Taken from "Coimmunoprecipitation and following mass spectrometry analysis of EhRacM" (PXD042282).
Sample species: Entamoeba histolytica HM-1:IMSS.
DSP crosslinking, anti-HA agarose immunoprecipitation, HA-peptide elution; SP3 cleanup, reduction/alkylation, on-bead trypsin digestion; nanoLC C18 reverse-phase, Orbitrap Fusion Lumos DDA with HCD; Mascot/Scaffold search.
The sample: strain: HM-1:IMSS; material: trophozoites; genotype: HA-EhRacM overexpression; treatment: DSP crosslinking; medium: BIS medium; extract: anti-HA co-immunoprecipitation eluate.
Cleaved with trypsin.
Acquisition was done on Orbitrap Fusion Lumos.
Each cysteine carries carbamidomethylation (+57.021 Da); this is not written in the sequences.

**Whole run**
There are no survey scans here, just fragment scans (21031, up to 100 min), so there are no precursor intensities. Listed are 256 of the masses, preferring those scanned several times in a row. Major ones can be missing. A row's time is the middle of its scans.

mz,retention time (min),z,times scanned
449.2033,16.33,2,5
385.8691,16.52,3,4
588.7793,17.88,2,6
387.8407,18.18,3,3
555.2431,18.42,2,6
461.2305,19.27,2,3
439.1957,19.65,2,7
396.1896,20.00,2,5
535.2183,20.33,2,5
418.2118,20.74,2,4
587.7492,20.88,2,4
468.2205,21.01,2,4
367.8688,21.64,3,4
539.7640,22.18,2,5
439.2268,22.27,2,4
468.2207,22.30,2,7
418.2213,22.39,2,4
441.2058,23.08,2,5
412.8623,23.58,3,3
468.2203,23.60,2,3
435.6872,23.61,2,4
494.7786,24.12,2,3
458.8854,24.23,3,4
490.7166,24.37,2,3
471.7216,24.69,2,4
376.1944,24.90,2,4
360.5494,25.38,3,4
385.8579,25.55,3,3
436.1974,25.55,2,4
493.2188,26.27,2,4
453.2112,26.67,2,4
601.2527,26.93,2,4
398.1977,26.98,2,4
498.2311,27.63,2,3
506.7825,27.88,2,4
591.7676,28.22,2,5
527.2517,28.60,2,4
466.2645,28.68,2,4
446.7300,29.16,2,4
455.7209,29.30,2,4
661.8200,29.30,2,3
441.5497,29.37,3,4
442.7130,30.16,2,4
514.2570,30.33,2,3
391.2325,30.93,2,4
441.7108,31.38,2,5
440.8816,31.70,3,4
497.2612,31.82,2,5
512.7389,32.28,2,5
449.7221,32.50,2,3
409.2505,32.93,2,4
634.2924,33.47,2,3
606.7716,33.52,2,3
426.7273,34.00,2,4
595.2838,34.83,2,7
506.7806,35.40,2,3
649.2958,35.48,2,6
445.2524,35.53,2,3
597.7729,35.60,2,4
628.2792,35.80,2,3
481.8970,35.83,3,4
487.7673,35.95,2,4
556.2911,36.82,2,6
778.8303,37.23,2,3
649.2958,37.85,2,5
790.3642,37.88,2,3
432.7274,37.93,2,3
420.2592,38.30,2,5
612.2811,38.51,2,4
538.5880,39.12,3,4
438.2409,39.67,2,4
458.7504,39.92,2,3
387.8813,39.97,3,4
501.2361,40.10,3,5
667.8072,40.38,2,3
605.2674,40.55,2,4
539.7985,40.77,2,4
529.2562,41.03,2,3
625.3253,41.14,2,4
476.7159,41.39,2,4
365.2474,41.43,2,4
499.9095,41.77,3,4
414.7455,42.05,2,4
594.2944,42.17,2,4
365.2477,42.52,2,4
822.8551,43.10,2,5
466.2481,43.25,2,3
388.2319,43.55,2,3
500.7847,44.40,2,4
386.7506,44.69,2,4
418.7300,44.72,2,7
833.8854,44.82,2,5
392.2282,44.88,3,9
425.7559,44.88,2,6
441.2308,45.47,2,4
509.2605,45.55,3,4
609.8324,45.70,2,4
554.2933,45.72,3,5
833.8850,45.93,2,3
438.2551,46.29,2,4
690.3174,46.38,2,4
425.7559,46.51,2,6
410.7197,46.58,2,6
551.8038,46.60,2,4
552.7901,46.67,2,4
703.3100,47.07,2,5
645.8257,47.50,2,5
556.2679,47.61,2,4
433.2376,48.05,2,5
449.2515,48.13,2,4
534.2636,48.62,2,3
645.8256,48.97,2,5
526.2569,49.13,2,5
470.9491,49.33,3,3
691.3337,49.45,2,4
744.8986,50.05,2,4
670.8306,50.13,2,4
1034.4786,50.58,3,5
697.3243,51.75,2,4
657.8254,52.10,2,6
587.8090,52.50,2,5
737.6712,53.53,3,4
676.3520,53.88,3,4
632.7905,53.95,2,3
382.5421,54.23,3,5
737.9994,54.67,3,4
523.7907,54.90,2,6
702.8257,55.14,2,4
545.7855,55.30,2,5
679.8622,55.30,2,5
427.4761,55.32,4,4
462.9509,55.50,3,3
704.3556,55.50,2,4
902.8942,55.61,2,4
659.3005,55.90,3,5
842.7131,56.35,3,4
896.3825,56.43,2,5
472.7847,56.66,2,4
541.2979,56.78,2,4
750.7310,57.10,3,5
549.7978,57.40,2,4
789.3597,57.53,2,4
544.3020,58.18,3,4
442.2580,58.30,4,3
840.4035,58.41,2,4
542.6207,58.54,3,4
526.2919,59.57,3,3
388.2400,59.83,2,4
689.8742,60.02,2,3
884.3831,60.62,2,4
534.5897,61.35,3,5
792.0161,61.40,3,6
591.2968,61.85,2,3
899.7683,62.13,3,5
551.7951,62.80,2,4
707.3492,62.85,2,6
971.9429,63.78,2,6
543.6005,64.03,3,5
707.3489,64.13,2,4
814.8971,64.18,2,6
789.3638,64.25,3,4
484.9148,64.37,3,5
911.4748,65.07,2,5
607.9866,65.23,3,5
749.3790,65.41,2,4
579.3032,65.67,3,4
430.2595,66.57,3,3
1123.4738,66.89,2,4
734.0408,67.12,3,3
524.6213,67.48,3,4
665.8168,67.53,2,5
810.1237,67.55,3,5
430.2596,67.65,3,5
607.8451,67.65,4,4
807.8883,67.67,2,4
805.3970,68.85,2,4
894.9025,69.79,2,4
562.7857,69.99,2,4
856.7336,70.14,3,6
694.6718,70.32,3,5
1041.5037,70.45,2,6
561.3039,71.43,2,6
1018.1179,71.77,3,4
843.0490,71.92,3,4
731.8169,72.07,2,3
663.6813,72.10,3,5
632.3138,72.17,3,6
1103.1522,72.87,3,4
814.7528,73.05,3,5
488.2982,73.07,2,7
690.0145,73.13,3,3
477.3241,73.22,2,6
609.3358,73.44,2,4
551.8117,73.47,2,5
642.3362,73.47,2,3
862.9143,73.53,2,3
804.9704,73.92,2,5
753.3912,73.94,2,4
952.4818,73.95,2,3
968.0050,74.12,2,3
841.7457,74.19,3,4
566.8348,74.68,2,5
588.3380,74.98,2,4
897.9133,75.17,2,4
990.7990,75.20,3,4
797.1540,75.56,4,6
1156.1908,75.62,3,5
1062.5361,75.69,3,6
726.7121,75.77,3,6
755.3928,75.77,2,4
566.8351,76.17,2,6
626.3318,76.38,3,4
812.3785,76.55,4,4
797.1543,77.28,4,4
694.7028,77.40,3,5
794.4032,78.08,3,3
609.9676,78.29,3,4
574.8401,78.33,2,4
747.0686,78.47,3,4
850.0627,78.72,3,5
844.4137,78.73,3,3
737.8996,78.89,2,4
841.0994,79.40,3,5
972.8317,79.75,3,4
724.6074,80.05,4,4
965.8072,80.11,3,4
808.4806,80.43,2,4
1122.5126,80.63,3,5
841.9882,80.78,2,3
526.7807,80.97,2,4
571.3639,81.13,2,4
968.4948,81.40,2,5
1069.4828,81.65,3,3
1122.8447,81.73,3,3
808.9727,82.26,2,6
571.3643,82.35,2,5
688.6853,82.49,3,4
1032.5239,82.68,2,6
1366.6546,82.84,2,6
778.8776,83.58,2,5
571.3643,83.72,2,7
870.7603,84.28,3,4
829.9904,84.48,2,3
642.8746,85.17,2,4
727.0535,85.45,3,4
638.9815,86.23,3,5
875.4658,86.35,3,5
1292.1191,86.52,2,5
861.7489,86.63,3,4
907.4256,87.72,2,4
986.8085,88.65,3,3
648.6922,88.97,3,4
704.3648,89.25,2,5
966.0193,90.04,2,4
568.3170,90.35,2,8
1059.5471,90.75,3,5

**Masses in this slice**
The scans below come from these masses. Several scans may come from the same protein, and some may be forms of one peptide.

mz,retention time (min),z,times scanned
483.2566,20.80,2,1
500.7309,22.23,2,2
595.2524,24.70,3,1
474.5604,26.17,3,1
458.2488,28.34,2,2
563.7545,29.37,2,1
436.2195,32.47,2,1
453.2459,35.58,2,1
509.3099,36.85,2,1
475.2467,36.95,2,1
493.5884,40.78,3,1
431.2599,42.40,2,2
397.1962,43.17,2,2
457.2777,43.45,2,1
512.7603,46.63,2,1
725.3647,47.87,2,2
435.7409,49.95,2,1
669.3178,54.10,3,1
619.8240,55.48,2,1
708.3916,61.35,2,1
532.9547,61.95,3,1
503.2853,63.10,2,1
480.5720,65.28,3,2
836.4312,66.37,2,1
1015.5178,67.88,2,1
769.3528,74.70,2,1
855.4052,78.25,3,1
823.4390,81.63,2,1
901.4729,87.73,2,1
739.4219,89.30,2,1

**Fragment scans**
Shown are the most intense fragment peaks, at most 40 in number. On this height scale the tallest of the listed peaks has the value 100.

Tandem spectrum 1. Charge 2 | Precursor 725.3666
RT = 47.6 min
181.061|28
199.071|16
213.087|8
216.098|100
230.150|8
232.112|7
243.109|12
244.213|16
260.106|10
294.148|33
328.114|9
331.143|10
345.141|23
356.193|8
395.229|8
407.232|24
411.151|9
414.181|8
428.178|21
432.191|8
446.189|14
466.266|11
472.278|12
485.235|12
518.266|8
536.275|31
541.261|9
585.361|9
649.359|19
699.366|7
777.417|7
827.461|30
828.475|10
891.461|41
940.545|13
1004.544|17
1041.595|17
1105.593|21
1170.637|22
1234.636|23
Putative peptide: SQETINQIEIM[Oxidation]K (99%)
Protein: TLDc domain-containing protein (EHI_201420, B1N569)
Peaks accounted for: 294.15 y2, 407.23 y3, 536.28 y4, 649.36 y5, 777.42 y6, 891.46 y7, 1004.54 y8, 1105.59 y9, 1234.64 y10, 216.10 b2, 345.14 b3, 446.19 b4, 230.15 y2-CH4SO, 472.28 y4-CH4SO, 518.27 y4-H2O, 585.36 y5-CH4SO, 827.46 y7-CH4SO, 940.55 y8-CH4SO, 1041.60 y9-CH4SO, 1170.64 y10-CH4SO, 199.07 b2-NH3, 328.11 b3-NH3, 428.18 b4-H2O, 541.26 b5-H2O, 243.11 internal NQ, 356.19 internal INQ, 485.24 internal NQIE

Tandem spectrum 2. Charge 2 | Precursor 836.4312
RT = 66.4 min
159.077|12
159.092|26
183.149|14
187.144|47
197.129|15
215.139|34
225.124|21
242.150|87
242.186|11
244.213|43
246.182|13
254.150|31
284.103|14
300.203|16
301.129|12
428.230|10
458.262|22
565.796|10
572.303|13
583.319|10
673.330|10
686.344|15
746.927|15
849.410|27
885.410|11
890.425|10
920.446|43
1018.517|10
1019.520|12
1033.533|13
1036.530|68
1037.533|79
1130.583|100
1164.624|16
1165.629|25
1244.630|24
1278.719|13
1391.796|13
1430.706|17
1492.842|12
Putative peptide: LQWNPIAYNNPDVK (99%)
Protein: START domain-containing protein (EHI_183570, C4M736)
Peaks accounted for: 246.18 y2, 458.26 y4, 572.30 y5, 686.34 y6, 849.41 y7, 920.45 y8, 1033.53 y9, 1130.58 y10, 565.80 y10++, 1244.63 y11, 1430.71 y12, 242.15 b2, 428.23 b3, 225.12 b2-NH3, 301.13 internal WN, 673.33 internal PIAYNN, 159.09 immonium W

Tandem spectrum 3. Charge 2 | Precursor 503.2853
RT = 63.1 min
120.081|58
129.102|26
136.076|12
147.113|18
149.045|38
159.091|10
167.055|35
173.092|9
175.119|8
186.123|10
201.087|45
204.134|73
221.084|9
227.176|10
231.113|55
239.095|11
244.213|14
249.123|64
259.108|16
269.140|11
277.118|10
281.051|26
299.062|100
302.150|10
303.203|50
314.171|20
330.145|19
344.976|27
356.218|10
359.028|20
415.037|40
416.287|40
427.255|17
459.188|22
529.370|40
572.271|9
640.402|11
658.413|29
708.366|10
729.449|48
Putative peptide: EFAEILVGK (99%)
Protein: Actinin-like protein, putative (EHI_155290, C4LW82)
Peaks accounted for: 147.11 y1, 204.13 y2, 303.20 y3, 416.29 y4, 529.37 y5, 658.41 y6, 729.45 y7, 277.12 b2, 129.10 y1-H2O, 186.12 y2-H2O, 640.40 y6-H2O, 259.11 b2-H2O, 330.15 b3-H2O, 459.19 b4-H2O, 572.27 b5-H2O, 249.12 a2, 173.09 internal AE-CO, 201.09 internal AE, 227.18 internal IL, 314.17 internal AEI, 356.22 internal EIL, 427.26 internal AEIL, 120.08 immonium F

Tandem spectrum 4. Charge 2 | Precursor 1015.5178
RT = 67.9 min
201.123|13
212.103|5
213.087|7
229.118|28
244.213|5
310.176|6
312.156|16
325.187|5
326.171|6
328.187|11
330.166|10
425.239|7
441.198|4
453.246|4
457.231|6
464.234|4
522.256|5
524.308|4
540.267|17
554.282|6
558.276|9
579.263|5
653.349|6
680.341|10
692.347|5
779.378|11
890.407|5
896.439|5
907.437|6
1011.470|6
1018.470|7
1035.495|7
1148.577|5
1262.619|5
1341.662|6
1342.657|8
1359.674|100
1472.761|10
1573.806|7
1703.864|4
Putative peptide: EVVETLPNIQQSIDDTTK (99%)
Protein: TLDc domain-containing protein (EHI_201420, B1N569)
Peaks accounted for: 464.23 y4, 579.26 y5, 692.35 y6, 779.38 y7, 907.44 y8, 1035.50 y9, 1148.58 y10, 1262.62 y11, 1359.67 y12, 680.34 y12++, 1472.76 y13, 1573.81 y14, 229.12 b2, 328.19 b3, 457.23 b4, 558.28 b5, 890.41 y8-NH3, 1018.47 y9-NH3, 1341.66 y12-H2O, 1342.66 y12-NH3, 310.18 b3-H2O, 540.27 b5-H2O, 653.35 b6-H2O, 201.12 a2, 212.10 internal PN, 312.16 internal VET-H2O, 325.19 internal LPN, 330.17 internal VET, 453.25 internal PNIQ

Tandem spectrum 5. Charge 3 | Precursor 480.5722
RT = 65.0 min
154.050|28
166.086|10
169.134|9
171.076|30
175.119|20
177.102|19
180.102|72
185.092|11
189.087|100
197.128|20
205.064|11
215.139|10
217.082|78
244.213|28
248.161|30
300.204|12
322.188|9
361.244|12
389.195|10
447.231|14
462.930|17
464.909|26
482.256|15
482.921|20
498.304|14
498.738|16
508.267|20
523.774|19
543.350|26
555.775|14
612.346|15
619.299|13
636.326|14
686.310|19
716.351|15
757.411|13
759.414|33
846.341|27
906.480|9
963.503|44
Putative peptide: SELM[Oxidation]GFFNHLTK (99%)
Protein: Uncharacterized protein (EHI_014250, C4LXR2)
Peaks accounted for: 248.16 y2, 361.24 y3, 498.30 y4, 612.35 y5, 759.41 y6, 906.48 y7, 963.50 y8, 482.26 y8++, 555.78 y9++, 217.08 b2, 523.77 y9-CH4SO++, 189.09 a2

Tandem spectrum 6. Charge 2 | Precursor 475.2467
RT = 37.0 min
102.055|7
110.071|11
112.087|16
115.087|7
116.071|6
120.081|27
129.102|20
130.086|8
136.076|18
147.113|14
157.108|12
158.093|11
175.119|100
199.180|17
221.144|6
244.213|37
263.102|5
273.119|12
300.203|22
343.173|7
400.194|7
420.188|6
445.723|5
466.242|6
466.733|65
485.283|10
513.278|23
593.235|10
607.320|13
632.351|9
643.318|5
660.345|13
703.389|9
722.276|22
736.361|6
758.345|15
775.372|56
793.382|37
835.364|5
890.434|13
Putative peptide: RGEGIFDR (99%)
Protein: TLDc domain-containing protein (EHI_201420, B1N569)
Peaks accounted for: 175.12 y1, 607.32 y5, 736.36 y6, 793.38 y7, 343.17 b3, 400.19 b4, 513.28 b5, 660.35 b6, 775.37 b7, 157.11 y1-H2O, 158.09 y1-NH3, 273.12 y2-NH3, 420.19 y3-NH3, 643.32 b6-NH3, 758.35 b7-NH3, 485.28 a5, 632.35 a6, 466.24 p-H2O++, 466.73 p-NH3++, 263.10 internal FD, 102.06 immonium E, 112.09 immonium R-NH3, 120.08 immonium F

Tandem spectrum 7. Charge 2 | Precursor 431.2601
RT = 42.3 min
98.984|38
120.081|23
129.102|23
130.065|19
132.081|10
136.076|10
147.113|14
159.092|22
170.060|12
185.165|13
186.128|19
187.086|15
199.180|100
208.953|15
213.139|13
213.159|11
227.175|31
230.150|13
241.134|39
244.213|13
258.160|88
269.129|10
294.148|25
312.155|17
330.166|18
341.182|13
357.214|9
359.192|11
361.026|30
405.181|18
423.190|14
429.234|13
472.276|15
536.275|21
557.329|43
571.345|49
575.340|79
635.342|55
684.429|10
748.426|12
Putative peptide: IIVIEM[Oxidation]K (98%)
Protein: TLDc domain-containing protein (EHI_201420, B1N569)
Peaks accounted for: 147.11 y1, 294.15 y2, 423.19 y3, 536.28 y4, 635.34 y5, 748.43 y6, 227.18 b2, 129.10 y1-H2O, 230.15 y2-CH4SO, 359.19 y3-CH4SO, 405.18 y3-H2O, 472.28 y4-CH4SO, 571.35 y5-CH4SO, 684.43 y6-CH4SO, 199.18 a2

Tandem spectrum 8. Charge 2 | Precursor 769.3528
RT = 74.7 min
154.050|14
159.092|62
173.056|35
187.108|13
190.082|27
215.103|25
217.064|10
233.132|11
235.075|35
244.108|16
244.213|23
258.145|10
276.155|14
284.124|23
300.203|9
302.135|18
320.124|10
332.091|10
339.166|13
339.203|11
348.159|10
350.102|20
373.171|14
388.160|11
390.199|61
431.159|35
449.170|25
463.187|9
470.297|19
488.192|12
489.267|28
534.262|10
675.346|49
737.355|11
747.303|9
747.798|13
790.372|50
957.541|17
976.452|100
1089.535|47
Putative peptide: VDSM[Oxidation]IWDWVNEK (99%)
Protein: Actinin-like protein, putative (EHI_155290, C4LW82)
Peaks accounted for: 276.16 y2, 390.20 y3, 489.27 y4, 675.35 y5, 790.37 y6, 976.45 y7, 1089.54 y8, 215.10 b2, 302.14 b3, 449.17 b4, 258.15 y2-H2O, 373.17 y3-NH3, 284.12 b3-H2O, 431.16 b4-H2O, 187.11 a2, 737.36 p-CH4SO++, 217.06 internal SM[Oxidation]-H2O, 235.08 internal SM[Oxidation], 332.09 internal DSM[Oxidation]-H2O, 348.16 internal SM[Oxidation]I, 350.10 internal DSM[Oxidation], 463.19 internal DSM[Oxidation]I, 488.19 internal WDW, 159.09 immonium W

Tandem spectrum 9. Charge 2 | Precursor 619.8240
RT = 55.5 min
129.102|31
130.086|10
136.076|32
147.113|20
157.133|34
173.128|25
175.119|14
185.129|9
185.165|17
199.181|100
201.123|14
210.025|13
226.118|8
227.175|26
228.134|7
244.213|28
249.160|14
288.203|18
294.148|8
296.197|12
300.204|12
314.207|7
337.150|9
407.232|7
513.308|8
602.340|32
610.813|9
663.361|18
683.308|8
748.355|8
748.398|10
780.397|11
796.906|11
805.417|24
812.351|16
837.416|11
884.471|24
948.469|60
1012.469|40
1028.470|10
Putative peptide: IISIEEM[Oxidation]IM[Oxidation]K (99%)
Protein: TLDc domain-containing protein (EHI_201420, B1N569)
Peaks accounted for: 147.11 y1, 294.15 y2, 407.23 y3, 683.31 y5, 812.35 y6, 1012.47 y8, 227.18 b2, 314.21 b3, 129.10 y1-H2O, 130.09 y1-NH3, 748.36 y6-CH4SO, 948.47 y8-CH4SO, 296.20 b3-H2O, 199.18 a2, 610.81 p-H2O++

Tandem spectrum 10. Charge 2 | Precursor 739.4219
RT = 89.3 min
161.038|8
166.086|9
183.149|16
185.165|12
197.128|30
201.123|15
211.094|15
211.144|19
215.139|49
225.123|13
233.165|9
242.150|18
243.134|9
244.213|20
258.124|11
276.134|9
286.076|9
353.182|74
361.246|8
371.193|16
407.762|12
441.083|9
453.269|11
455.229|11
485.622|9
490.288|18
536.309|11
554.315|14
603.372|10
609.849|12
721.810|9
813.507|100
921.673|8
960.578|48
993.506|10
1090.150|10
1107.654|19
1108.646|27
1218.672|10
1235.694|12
Putative peptide: ELQFFPLLETLK (99%)
Protein: Leucine-rich repeat containing protein (EHI_001170, C4M1J5)
Peaks accounted for: 361.25 y3, 490.29 y4, 603.37 y5, 813.51 y7, 960.58 y8, 1107.65 y9, 1235.69 y10, 243.13 b2, 371.19 b3, 1218.67 y10-NH3, 609.85 y10-NH3++, 225.12 b2-H2O, 353.18 b3-H2O, 215.14 a2, 183.15 internal PL-CO, 211.14 internal PL, 242.15 internal LQ, 276.13 internal QF, 453.27 internal PLLE

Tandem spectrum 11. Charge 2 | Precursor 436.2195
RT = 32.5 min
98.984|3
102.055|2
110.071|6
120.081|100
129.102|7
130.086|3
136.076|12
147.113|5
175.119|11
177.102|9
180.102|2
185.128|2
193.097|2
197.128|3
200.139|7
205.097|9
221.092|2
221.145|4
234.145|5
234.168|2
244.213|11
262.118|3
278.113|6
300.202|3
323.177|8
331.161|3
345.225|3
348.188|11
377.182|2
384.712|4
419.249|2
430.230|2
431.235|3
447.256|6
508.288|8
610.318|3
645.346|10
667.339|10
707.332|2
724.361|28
Putative peptide: FGGYVNSK (99%)
Protein: TLDc domain-containing protein (EHI_201420, B1N569)
Peaks accounted for: 147.11 y1, 234.15 y2, 348.19 y3, 447.26 y4, 610.32 y5, 667.34 y6, 724.36 y7, 205.10 b2, 262.12 b3, 129.10 y1-H2O, 130.09 y1-NH3, 331.16 y3-NH3, 430.23 y4-NH3, 707.33 y7-NH3, 177.10 a2, 193.10 internal GY-CO, 221.09 internal GY, 278.11 internal GGY, 377.18 internal YVN, 120.08 immonium F, 136.08 immonium Y

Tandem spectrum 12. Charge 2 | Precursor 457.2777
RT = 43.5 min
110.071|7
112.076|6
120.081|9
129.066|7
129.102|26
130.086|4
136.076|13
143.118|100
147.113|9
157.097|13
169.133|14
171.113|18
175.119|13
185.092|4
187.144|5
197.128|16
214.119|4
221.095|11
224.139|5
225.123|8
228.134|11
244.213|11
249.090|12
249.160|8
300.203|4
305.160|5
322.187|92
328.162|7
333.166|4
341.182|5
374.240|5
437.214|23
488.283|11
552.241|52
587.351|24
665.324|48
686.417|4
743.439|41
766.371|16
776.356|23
Putative peptide: GIGVVNNIK (99%)
Protein: Actinin-like protein, putative (EHI_155290, C4LW82)
Peaks accounted for: 147.11 y1, 374.24 y3, 488.28 y4, 587.35 y5, 686.42 y6, 743.44 y7, 171.11 b2, 228.13 b3, 129.10 y1-H2O, 130.09 y1-NH3, 143.12 a2, 328.16 internal VNN

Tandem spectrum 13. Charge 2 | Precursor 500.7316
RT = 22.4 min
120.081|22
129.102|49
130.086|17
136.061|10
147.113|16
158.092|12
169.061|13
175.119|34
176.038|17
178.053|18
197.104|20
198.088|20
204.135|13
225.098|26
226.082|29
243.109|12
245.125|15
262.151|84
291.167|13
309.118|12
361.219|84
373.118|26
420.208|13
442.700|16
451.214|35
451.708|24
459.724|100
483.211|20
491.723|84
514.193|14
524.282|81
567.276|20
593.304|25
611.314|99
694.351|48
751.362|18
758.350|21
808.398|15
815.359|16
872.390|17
Putative peptide: QNM[Oxidation]SYVSR (99%)
Protein: Actinin-like protein, putative (EHI_155290, C4LW82)
Peaks accounted for: 175.12 y1, 262.15 y2, 361.22 y3, 524.28 y4, 611.31 y5, 758.35 y6, 872.39 y7, 243.11 b2, 158.09 y1-NH3, 245.13 y2-NH3, 593.30 y5-H2O, 694.35 y6-CH4SO, 808.40 y7-CH4SO, 225.10 b2-H2O, 226.08 b2-NH3, 373.12 b3-NH3, 491.72 p-H2O++
Probably co-isolated: ANTM[Oxidation]FESGK, 2+, precursor 500.72. Ions: 147.11 y1, 204.14 y2, 291.17 y3, 420.21 y4, 567.28 y5, 815.36 y7

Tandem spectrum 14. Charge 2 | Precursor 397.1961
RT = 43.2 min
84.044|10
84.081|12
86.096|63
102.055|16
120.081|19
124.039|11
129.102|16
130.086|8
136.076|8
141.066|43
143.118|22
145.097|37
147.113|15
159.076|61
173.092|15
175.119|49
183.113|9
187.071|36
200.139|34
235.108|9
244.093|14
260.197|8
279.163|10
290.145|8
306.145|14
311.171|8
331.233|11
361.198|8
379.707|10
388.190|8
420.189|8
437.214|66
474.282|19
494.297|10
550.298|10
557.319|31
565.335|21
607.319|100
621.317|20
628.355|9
Relative to scan 6, the neutral mass is about 156.10 Da lighter. The peaks in common include scan 6's y1 and y5. Moved by the same mass: that scan's b3 to 187.07 (b2 here), b4 to 244.09 (b3 here).
Putative peptide: GEGIFDR (99%)
Protein: TLDc domain-containing protein (EHI_201420, B1N569)
Peaks accounted for: 175.12 y1, 290.15 y2, 437.21 y3, 550.30 y4, 607.32 y5, 187.07 b2, 244.09 b3, 420.19 y3-NH3, 159.08 a2, 388.19 p-H2O++, 84.04 immonium E-H2O, 86.10 immonium L/I, 102.06 immonium E, 120.08 immonium F

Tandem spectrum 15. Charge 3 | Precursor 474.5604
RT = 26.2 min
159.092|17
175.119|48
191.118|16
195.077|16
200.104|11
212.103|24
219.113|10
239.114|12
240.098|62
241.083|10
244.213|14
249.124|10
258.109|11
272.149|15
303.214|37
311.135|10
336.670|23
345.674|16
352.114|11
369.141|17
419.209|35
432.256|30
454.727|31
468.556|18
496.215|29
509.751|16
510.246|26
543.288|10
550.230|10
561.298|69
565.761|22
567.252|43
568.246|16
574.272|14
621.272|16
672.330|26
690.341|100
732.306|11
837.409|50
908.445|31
Putative peptide: QQEQAFEEEKR (99%)
Protein: Actinin-like protein, putative (EHI_155290, C4LW82)
Peaks accounted for: 175.12 y1, 303.21 y2, 432.26 y3, 561.30 y4, 690.34 y5, 345.67 y5++, 837.41 y6, 419.21 y6++, 908.45 y7, 454.73 y7++, 543.29 y4-H2O, 272.15 y4-H2O++, 672.33 y5-H2O, 336.67 y5-H2O++, 509.75 y8-H2O++, 510.25 y8-NH3++, 574.27 y9-H2O++, 239.11 b2-H2O, 240.10 b2-NH3, 369.14 b3-NH3, 496.22 b4-H2O, 567.25 b5-H2O, 468.56 p-H2O+++, 191.12 internal AF-CO, 200.10 internal QA, 219.11 internal AF, 258.11 internal QE

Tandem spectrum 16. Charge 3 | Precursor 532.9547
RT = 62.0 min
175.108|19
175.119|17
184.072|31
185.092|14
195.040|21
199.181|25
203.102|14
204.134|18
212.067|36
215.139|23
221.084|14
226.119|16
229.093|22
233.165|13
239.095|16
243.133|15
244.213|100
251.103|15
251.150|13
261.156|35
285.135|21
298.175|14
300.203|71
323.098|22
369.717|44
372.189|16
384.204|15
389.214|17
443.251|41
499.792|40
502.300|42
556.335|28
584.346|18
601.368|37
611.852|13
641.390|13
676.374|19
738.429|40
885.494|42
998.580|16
Putative peptide: NNQELIFHVIQNK (99%)
Protein: Nitroreductase family protein (EHI_106330, C4M397)
Peaks accounted for: 261.16 y2, 389.21 y3, 502.30 y4, 601.37 y5, 738.43 y6, 369.72 y6++, 885.49 y7, 443.25 y7++, 998.58 y8, 499.79 y8++, 556.34 y9++, 229.09 b2, 372.19 y3-NH3, 584.35 y5-NH3, 611.85 y10-H2O++, 676.37 y11-NH3++, 212.07 b2-NH3, 215.14 internal EL-CO, 243.13 internal EL, 285.14 internal FH, 384.20 internal FHV

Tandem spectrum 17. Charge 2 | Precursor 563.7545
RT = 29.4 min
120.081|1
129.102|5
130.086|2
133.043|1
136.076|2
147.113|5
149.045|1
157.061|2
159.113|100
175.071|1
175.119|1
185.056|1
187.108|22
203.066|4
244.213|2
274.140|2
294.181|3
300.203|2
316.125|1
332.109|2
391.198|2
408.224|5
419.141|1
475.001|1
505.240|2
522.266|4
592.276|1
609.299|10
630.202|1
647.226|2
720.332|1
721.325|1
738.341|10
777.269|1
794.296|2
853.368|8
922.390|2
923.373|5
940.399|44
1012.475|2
Putative peptide: SVSDESNNFK (99%)
Protein: Actinin-like protein, putative (EHI_155290, C4LW82)
Peaks accounted for: 147.11 y1, 294.18 y2, 408.22 y3, 522.27 y4, 609.30 y5, 738.34 y6, 853.37 y7, 940.40 y8, 187.11 b2, 274.14 b3, 129.10 y1-H2O, 130.09 y1-NH3, 391.20 y3-NH3, 505.24 y4-NH3, 592.28 y5-NH3, 720.33 y6-H2O, 922.39 y8-H2O, 923.37 y8-NH3, 159.11 a2, 175.07 internal SD-CO, 185.06 internal SD-H2O, 203.07 internal SD, 316.13 internal SNN, 332.11 internal SDE, 419.14 internal SDES, 120.08 immonium F

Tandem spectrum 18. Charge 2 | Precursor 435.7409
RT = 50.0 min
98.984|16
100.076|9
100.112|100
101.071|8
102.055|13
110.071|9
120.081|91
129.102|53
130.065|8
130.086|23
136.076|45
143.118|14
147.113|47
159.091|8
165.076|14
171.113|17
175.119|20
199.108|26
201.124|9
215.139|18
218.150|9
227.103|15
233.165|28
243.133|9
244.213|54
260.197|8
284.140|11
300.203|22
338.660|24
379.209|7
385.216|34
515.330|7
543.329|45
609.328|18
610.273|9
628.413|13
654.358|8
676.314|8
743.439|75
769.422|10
Putative peptide: TPEPWLK (99%)
Protein: Nitroreductase family protein (EHI_106330, C4M397)
Peaks accounted for: 147.11 y1, 260.20 y2, 543.33 y4, 769.42 y6, 385.22 y6++, 199.11 b2, 129.10 y1-H2O, 130.09 y1-NH3, 654.36 y5-H2O, 171.11 a2, 102.06 immonium E, 159.09 immonium W

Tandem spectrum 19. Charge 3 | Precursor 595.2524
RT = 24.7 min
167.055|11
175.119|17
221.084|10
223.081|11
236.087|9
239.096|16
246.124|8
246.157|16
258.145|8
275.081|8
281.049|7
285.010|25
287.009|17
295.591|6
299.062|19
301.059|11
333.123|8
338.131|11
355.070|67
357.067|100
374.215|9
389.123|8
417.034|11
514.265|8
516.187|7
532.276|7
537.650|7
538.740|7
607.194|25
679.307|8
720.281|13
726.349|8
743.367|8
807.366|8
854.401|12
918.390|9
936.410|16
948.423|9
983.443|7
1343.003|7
Putative peptide: AM[Oxidation]NCNLQEQM[Oxidation]EQQK (99%)
Protein: Actinin-like protein, putative (EHI_155290, C4LW82)
Peaks accounted for: 532.28 y4, 679.31 y5, 807.37 y6, 936.41 y7, 333.12 b3, 607.19 b5, 720.28 b6, 258.15 y2-NH3, 514.27 y4-H2O, 743.37 y6-CH4SO, 918.39 y7-H2O

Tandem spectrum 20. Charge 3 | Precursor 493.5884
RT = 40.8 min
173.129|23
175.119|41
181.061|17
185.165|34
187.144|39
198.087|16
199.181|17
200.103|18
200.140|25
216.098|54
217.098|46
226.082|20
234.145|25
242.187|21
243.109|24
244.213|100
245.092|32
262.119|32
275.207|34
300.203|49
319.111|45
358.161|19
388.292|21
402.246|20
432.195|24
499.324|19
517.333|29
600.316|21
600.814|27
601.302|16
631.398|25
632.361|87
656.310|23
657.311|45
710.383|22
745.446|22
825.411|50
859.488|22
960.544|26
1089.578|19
Putative peptide: FNQETNIDELKK (99%)
Protein: START domain-containing protein (EHI_183570, C4M736)
Peaks accounted for: 275.21 y2, 388.29 y3, 517.33 y4, 632.36 y5, 745.45 y6, 859.49 y7, 960.54 y8, 1089.58 y9, 262.12 b2, 499.32 y4-H2O, 600.32 y10-H2O++, 600.81 y10-NH3++, 245.09 b2-NH3, 358.16 internal IDE

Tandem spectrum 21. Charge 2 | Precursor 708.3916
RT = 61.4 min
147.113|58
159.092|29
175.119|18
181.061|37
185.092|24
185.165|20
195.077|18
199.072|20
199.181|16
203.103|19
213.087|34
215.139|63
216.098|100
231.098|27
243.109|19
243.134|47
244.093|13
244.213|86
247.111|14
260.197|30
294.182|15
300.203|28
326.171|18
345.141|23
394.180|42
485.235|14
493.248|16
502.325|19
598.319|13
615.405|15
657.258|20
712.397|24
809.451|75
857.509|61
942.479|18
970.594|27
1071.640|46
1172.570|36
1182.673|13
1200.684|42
Putative peptide: SQETINQIEILK (99%)
Protein: a variant or close relative of TLDc domain-containing protein (EHI_201420, B1N569)
Peaks accounted for: 147.11 y1, 260.20 y2, 502.33 y4, 615.41 y5, 857.51 y7, 970.59 y8, 1071.64 y9, 1200.68 y10, 216.10 b2, 345.14 b3, 1182.67 y10-H2O, 199.07 b2-NH3, 485.24 internal NQIE

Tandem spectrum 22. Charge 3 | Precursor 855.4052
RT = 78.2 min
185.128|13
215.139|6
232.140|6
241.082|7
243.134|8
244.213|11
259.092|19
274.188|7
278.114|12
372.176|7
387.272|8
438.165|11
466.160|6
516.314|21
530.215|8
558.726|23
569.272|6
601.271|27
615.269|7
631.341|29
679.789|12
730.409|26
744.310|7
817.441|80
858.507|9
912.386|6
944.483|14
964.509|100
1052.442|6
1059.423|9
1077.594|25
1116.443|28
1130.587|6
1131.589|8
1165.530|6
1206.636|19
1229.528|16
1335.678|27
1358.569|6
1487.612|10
Putative peptide: AIEM[Oxidation]AHENM[Oxidation]GIEELFSVDEIVR (99%)
Protein: Actinin-like protein, putative (EHI_155290, C4LW82)
Peaks accounted for: 274.19 y2, 387.27 y3, 516.31 y4, 631.34 y5, 730.41 y6, 817.44 y7, 964.51 y8, 1077.59 y9, 1206.64 y10, 1335.68 y11, 185.13 b2, 912.39 b8, 1059.42 b9, 530.22 b9++, 1116.44 b10, 558.73 b10++, 1229.53 b11, 615.27 b11++, 1358.57 b12, 679.79 b12++, 1487.61 b13, 744.31 b13++, 1052.44 b10-CH4SO, 1165.53 b11-CH4SO, 215.14 internal IE-CO, 241.08 internal EE-H2O, 243.13 internal IE, 259.09 internal EE, 372.18 internal IEE

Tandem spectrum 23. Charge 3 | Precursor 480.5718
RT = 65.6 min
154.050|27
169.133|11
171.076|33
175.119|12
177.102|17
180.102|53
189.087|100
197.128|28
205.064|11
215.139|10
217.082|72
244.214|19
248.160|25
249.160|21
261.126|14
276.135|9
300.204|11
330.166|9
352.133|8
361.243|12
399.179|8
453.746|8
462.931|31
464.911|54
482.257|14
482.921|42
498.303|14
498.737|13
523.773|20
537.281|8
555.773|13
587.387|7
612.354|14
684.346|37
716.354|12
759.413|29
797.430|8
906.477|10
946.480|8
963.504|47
Same precursor as scan 5. Shared peaks include that scan's y3, y4, y5, y6, y7, y8, y8++ and y9++.
Putative peptide: SELM[Oxidation]GFFNHLTK (99%)
Protein: Uncharacterized protein (EHI_014250, C4LXR2)
Peaks accounted for: 248.16 y2, 361.24 y3, 498.30 y4, 612.35 y5, 759.41 y6, 906.48 y7, 453.75 y7++, 963.50 y8, 482.26 y8++, 555.77 y9++, 217.08 b2, 330.17 b3, 946.48 y8-NH3, 523.77 y9-CH4SO++, 189.09 a2, 197.13 internal LT-H2O, 205.06 internal M[Oxidation]G, 215.14 internal LT, 261.13 internal LM[Oxidation], 352.13 internal M[Oxidation]GF, 399.18 internal FNH

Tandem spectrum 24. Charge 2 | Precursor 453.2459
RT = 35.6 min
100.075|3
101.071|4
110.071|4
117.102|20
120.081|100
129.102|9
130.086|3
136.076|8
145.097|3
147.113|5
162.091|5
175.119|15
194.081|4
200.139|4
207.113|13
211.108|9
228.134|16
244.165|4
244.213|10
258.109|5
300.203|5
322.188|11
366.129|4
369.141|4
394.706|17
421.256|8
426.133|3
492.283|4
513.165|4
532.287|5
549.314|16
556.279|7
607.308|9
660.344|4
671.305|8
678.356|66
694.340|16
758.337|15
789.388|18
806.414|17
Putative peptide: VQEQVFR (99%)
Protein: Actinin-like protein, putative (EHI_155290, C4LW82)
Peaks accounted for: 175.12 y1, 322.19 y2, 421.26 y3, 549.31 y4, 678.36 y5, 806.41 y6, 228.13 b2, 532.29 y4-NH3, 660.34 y5-H2O, 789.39 y6-NH3, 394.71 y6-H2O++, 211.11 b2-NH3, 200.14 a2, 258.11 internal QE, 101.07 immonium Q, 120.08 immonium F

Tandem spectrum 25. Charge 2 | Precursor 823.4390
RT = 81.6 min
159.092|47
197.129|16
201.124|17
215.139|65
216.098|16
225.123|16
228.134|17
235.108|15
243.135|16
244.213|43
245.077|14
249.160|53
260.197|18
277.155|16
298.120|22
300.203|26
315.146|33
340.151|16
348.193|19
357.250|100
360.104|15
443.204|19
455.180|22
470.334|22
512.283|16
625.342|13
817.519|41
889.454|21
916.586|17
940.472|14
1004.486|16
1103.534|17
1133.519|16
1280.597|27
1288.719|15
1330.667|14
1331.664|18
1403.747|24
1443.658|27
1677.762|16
Putative peptide: EIDDEQVSFLLPLK (99%)
Protein: Leucine-rich repeat containing protein (EHI_001170, C4M1J5)
Peaks accounted for: 260.20 y2, 357.25 y3, 470.33 y4, 817.52 y7, 916.59 y8, 1288.72 y11, 1403.75 y12, 243.14 b2, 225.12 b2-H2O, 340.15 b3-H2O, 455.18 b4-H2O, 215.14 a2, 348.19 internal SFL, 360.10 internal DDE
Probably co-isolated: LYEGTGGIAYYFEDYTHEALR, 3+, precursor 823.39. Ions: 277.16 b2, 625.34 y5, 889.45 y7, 1004.49 y8, 1133.52 y9, 1280.60 y10, 1443.66 y11, 1677.76 y13

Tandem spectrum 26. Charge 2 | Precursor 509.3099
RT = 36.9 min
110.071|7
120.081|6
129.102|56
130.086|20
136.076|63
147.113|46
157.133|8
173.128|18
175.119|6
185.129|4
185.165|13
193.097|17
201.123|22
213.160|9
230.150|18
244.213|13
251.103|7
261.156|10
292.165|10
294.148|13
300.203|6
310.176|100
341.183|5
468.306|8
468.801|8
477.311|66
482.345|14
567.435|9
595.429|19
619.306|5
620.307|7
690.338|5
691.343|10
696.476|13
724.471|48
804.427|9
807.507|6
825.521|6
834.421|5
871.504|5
Putative peptide: RIIVIEM[Oxidation]K (99%)
Protein: TLDc domain-containing protein (EHI_201420, B1N569)
Peaks accounted for: 147.11 y1, 294.15 y2, 482.35 b4, 595.43 b5, 724.47 b6, 871.50 b7, 129.10 y1-H2O, 130.09 y1-NH3, 230.15 y2-CH4SO, 807.51 b7-CH4SO, 567.44 a5, 696.48 a6, 477.31 p-CH4SO++

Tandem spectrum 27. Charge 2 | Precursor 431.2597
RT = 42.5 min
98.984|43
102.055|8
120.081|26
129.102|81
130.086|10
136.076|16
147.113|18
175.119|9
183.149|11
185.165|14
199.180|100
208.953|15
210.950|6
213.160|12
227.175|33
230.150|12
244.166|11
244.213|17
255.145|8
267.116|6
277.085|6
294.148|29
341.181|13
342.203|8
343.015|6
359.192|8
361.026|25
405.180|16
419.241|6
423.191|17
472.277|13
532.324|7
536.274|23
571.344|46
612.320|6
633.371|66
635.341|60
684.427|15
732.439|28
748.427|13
The same precursor as scan 7 and at about the same time. Recurring here: that scan's b2, y1, y2, y3, y4, y5 and y6.
Putative peptide: IIVIEM[Oxidation]K (98%)
Protein: TLDc domain-containing protein (EHI_201420, B1N569)
Peaks accounted for: 147.11 y1, 294.15 y2, 423.19 y3, 536.27 y4, 635.34 y5, 748.43 y6, 227.18 b2, 129.10 y1-H2O, 130.09 y1-NH3, 230.15 y2-CH4SO, 359.19 y3-CH4SO, 405.18 y3-H2O, 472.28 y4-CH4SO, 571.34 y5-CH4SO, 684.43 y6-CH4SO, 199.18 a2, 342.20 internal VIE, 102.06 immonium E
Probably co-isolated: KVTLFPR, 2+, precursor 430.77. Ions: 175.12 y1, 419.24 y3, 532.32 y4, 633.37 y5, 732.44 y6

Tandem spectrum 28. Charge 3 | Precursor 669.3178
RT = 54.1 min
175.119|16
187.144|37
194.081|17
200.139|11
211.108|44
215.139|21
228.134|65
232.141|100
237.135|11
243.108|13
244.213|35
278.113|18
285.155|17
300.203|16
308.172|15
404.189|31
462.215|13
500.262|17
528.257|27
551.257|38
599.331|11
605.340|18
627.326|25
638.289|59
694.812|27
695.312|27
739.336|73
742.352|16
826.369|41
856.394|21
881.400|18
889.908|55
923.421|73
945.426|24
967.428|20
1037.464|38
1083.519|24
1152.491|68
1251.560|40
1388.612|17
Putative peptide: VQGYGLHVDNPSTSFGDGR (99%)
Protein: Actinin-like protein, putative (EHI_155290, C4LW82)
Peaks accounted for: 175.12 y1, 232.14 y2, 404.19 y4, 551.26 y5, 638.29 y6, 739.34 y7, 826.37 y8, 923.42 y9, 462.22 y9++, 1037.46 y10, 1152.49 y11, 1251.56 y12, 1388.61 y13, 694.81 y13++, 889.91 y17++, 228.13 b2, 285.16 b3, 1083.52 b10, 742.35 y14-H2O++, 881.40 y17-NH3++, 945.43 y18-NH3++, 211.11 b2-NH3, 200.14 a2, 237.14 internal HV, 278.11 internal GYG, 308.17 internal GLH, 695.31 y13++ isotope

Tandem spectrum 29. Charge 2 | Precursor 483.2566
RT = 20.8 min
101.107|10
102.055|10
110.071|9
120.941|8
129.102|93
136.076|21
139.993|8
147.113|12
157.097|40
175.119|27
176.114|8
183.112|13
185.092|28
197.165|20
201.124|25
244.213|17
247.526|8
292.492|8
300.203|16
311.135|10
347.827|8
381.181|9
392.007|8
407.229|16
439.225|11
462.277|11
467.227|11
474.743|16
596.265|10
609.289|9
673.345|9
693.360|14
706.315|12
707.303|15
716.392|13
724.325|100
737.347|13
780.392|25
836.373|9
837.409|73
Putative peptide: KIQEYER (99%)
Protein: a variant or close relative of TLDc domain-containing protein (EHI_201420, B1N569)
Peaks accounted for: 175.12 y1, 467.23 y3, 596.27 y4, 724.33 y5, 837.41 y6, 706.32 y5-H2O, 707.30 y5-NH3, 101.11 a1, 474.74 p-NH3++, 102.06 immonium E, 136.08 immonium Y

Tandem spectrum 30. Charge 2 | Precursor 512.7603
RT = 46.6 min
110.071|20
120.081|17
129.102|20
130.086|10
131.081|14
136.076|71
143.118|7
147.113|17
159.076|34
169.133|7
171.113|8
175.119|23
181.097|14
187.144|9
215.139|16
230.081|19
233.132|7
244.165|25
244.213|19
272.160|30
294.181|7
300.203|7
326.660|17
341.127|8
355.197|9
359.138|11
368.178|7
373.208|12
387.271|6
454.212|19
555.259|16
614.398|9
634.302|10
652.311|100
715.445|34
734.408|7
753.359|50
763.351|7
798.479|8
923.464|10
Putative peptide: TGLTPTCFK (99%)
Protein: Actinin-like protein, putative (EHI_155290, C4LW82)
Peaks accounted for: 147.11 y1, 294.18 y2, 454.21 y3, 555.26 y4, 652.31 y5, 326.66 y5++, 753.36 y6, 923.46 y8, 159.08 b2, 272.16 b3, 373.21 b4, 129.10 y1-H2O, 130.09 y1-NH3, 634.30 y5-H2O, 368.18 y6-H2O++, 355.20 b4-H2O, 131.08 a2, 244.17 a3, 143.12 internal GL-CO, 171.11 internal GL, 187.14 internal LT-CO, 215.14 internal LT, 341.13 internal PTC-H2O, 359.14 internal PTC, 120.08 immonium F

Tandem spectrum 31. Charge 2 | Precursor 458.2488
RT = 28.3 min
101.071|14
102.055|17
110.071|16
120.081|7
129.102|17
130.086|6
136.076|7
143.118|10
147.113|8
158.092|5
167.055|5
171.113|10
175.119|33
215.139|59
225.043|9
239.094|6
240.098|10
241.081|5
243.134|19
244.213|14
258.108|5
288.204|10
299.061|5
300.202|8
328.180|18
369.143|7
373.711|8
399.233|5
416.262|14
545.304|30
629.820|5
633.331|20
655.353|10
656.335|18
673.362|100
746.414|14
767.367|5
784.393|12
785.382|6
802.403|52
Putative peptide: LEQEQLR (99%)
Protein: Actinin-like protein, putative (EHI_155290, C4LW82)
Peaks accounted for: 175.12 y1, 288.20 y2, 416.26 y3, 545.30 y4, 673.36 y5, 802.40 y6, 243.13 b2, 158.09 y1-NH3, 399.23 y3-NH3, 655.35 y5-H2O, 656.34 y5-NH3, 328.18 y5-H2O++, 784.39 y6-H2O, 785.38 y6-NH3, 215.14 a2, 240.10 internal EQ-H2O, 258.11 internal EQ, 101.07 immonium Q, 102.06 immonium E

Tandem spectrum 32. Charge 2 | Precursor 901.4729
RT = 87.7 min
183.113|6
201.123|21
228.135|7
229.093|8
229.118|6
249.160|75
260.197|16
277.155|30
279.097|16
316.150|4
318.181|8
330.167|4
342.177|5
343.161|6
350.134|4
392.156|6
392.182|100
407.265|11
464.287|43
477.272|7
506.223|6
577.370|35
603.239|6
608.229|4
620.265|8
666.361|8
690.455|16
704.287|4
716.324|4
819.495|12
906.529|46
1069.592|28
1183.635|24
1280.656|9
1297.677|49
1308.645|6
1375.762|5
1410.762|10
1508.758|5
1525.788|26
Putative peptide: IYDINNYSEILGFLK (99%)
Protein: Actinin-like protein, putative (EHI_155290, C4LW82)
Peaks accounted for: 260.20 y2, 407.27 y3, 464.29 y4, 577.37 y5, 690.46 y6, 819.50 y7, 906.53 y8, 1069.59 y9, 1183.64 y10, 1297.68 y11, 1410.76 y12, 1525.79 y13, 277.16 b2, 392.18 b3, 1280.66 y11-NH3, 1508.76 y13-NH3, 716.32 b6-NH3, 249.16 a2, 201.12 internal DI-CO, 228.14 internal IN, 229.09 internal NN, 229.12 internal DI, 279.10 internal YD, 318.18 internal LGF, 330.17 internal SEI, 342.18 internal INN, 343.16 internal DIN, 392.16 internal NNY, 506.22 internal YDIN

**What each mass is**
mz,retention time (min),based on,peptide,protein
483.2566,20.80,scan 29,KIQEYER,a variant or close relative of TLDc domain-containing protein (B1N569)
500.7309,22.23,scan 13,QNM[Oxidation]SYVSR,"Actinin-like protein, putative (C4LW82)"
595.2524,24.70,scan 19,AM[Oxidation]NCNLQEQM[Oxidation]EQQK,"Actinin-like protein, putative (C4LW82)"
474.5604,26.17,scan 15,QQEQAFEEEKR,"Actinin-like protein, putative (C4LW82)"
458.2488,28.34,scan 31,LEQEQLR,"Actinin-like protein, putative (C4LW82)"
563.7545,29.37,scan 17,SVSDESNNFK,"Actinin-like protein, putative (C4LW82)"
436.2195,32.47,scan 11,FGGYVNSK,TLDc domain-containing protein (B1N569)
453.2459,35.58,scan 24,VQEQVFR,"Actinin-like protein, putative (C4LW82)"
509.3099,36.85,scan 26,RIIVIEM[Oxidation]K,TLDc domain-containing protein (B1N569)
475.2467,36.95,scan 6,RGEGIFDR,TLDc domain-containing protein (B1N569)
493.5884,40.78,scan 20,FNQETNIDELKK,START domain-containing protein (C4M736)
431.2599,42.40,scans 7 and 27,IIVIEM[Oxidation]K,TLDc domain-containing protein (B1N569)
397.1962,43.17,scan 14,GEGIFDR,TLDc domain-containing protein (B1N569)
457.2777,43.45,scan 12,GIGVVNNIK,"Actinin-like protein, putative (C4LW82)"
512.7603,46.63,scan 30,TGLTPTCFK,"Actinin-like protein, putative (C4LW82)"
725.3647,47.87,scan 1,SQETINQIEIM[Oxidation]K,TLDc domain-containing protein (B1N569)
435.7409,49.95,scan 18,TPEPWLK,Nitroreductase family protein (C4M397)
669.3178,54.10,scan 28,VQGYGLHVDNPSTSFGDGR,"Actinin-like protein, putative (C4LW82)"
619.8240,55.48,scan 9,IISIEEM[Oxidation]IM[Oxidation]K,TLDc domain-containing protein (B1N569)
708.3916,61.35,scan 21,SQETINQIEILK,a variant or close relative of TLDc domain-containing protein (B1N569)
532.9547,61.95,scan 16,NNQELIFHVIQNK,Nitroreductase family protein (C4M397)
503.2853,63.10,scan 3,EFAEILVGK,"Actinin-like protein, putative (C4LW82)"
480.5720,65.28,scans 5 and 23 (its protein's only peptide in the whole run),SELM[Oxidation]GFFNHLTK,Uncharacterized protein (C4LXR2) (rests on one peptide)
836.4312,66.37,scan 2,LQWNPIAYNNPDVK,START domain-containing protein (C4M736)
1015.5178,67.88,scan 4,EVVETLPNIQQSIDDTTK,TLDc domain-containing protein (B1N569)
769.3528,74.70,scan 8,VDSM[Oxidation]IWDWVNEK,"Actinin-like protein, putative (C4LW82)"
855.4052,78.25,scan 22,AIEM[Oxidation]AHENM[Oxidation]GIEELFSVDEIVR,"Actinin-like protein, putative (C4LW82)"
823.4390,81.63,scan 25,EIDDEQVSFLLPLK,Leucine-rich repeat containing protein (C4M1J5)
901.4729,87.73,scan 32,IYDINNYSEILGFLK,"Actinin-like protein, putative (C4LW82)"
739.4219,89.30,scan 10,ELQFFPLLETLK,Leucine-rich repeat containing protein (C4M1J5)

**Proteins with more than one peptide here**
- Scans 1, 4, 6, 7, 9, 11, 14, 21, 26, 27 and 29: 10 peptides of TLDc domain-containing protein (EHI_201420, B1N569) or of its close relatives.
- Scans 2 and 20: 2 peptides of START domain-containing protein (EHI_183570, C4M736). These scans cover residues 30-43 and 72-83 of its 218 residues.
- Scans 3, 8, 12, 13, 15, 17, 19, 22, 24, 28, 30, 31 and 32: 13 peptides of Actinin-like protein, putative (EHI_155290, C4LW82). These scans cover residues 12-18, 29-55, 68-82, 122-131, 136-166, 196-217, 245-252, 276-300 and 319-325 of its 500 residues.
- Scans 10 and 25: 2 peptides of Leucine-rich repeat containing protein (EHI_001170, C4M1J5). These scans cover residues 68-79 and 103-116 of its 602 residues.
- Scans 16 and 18: 2 peptides of Nitroreductase family protein (EHI_106330, C4M397). These scans cover residues 37-49 and 128-134 of its 172 residues.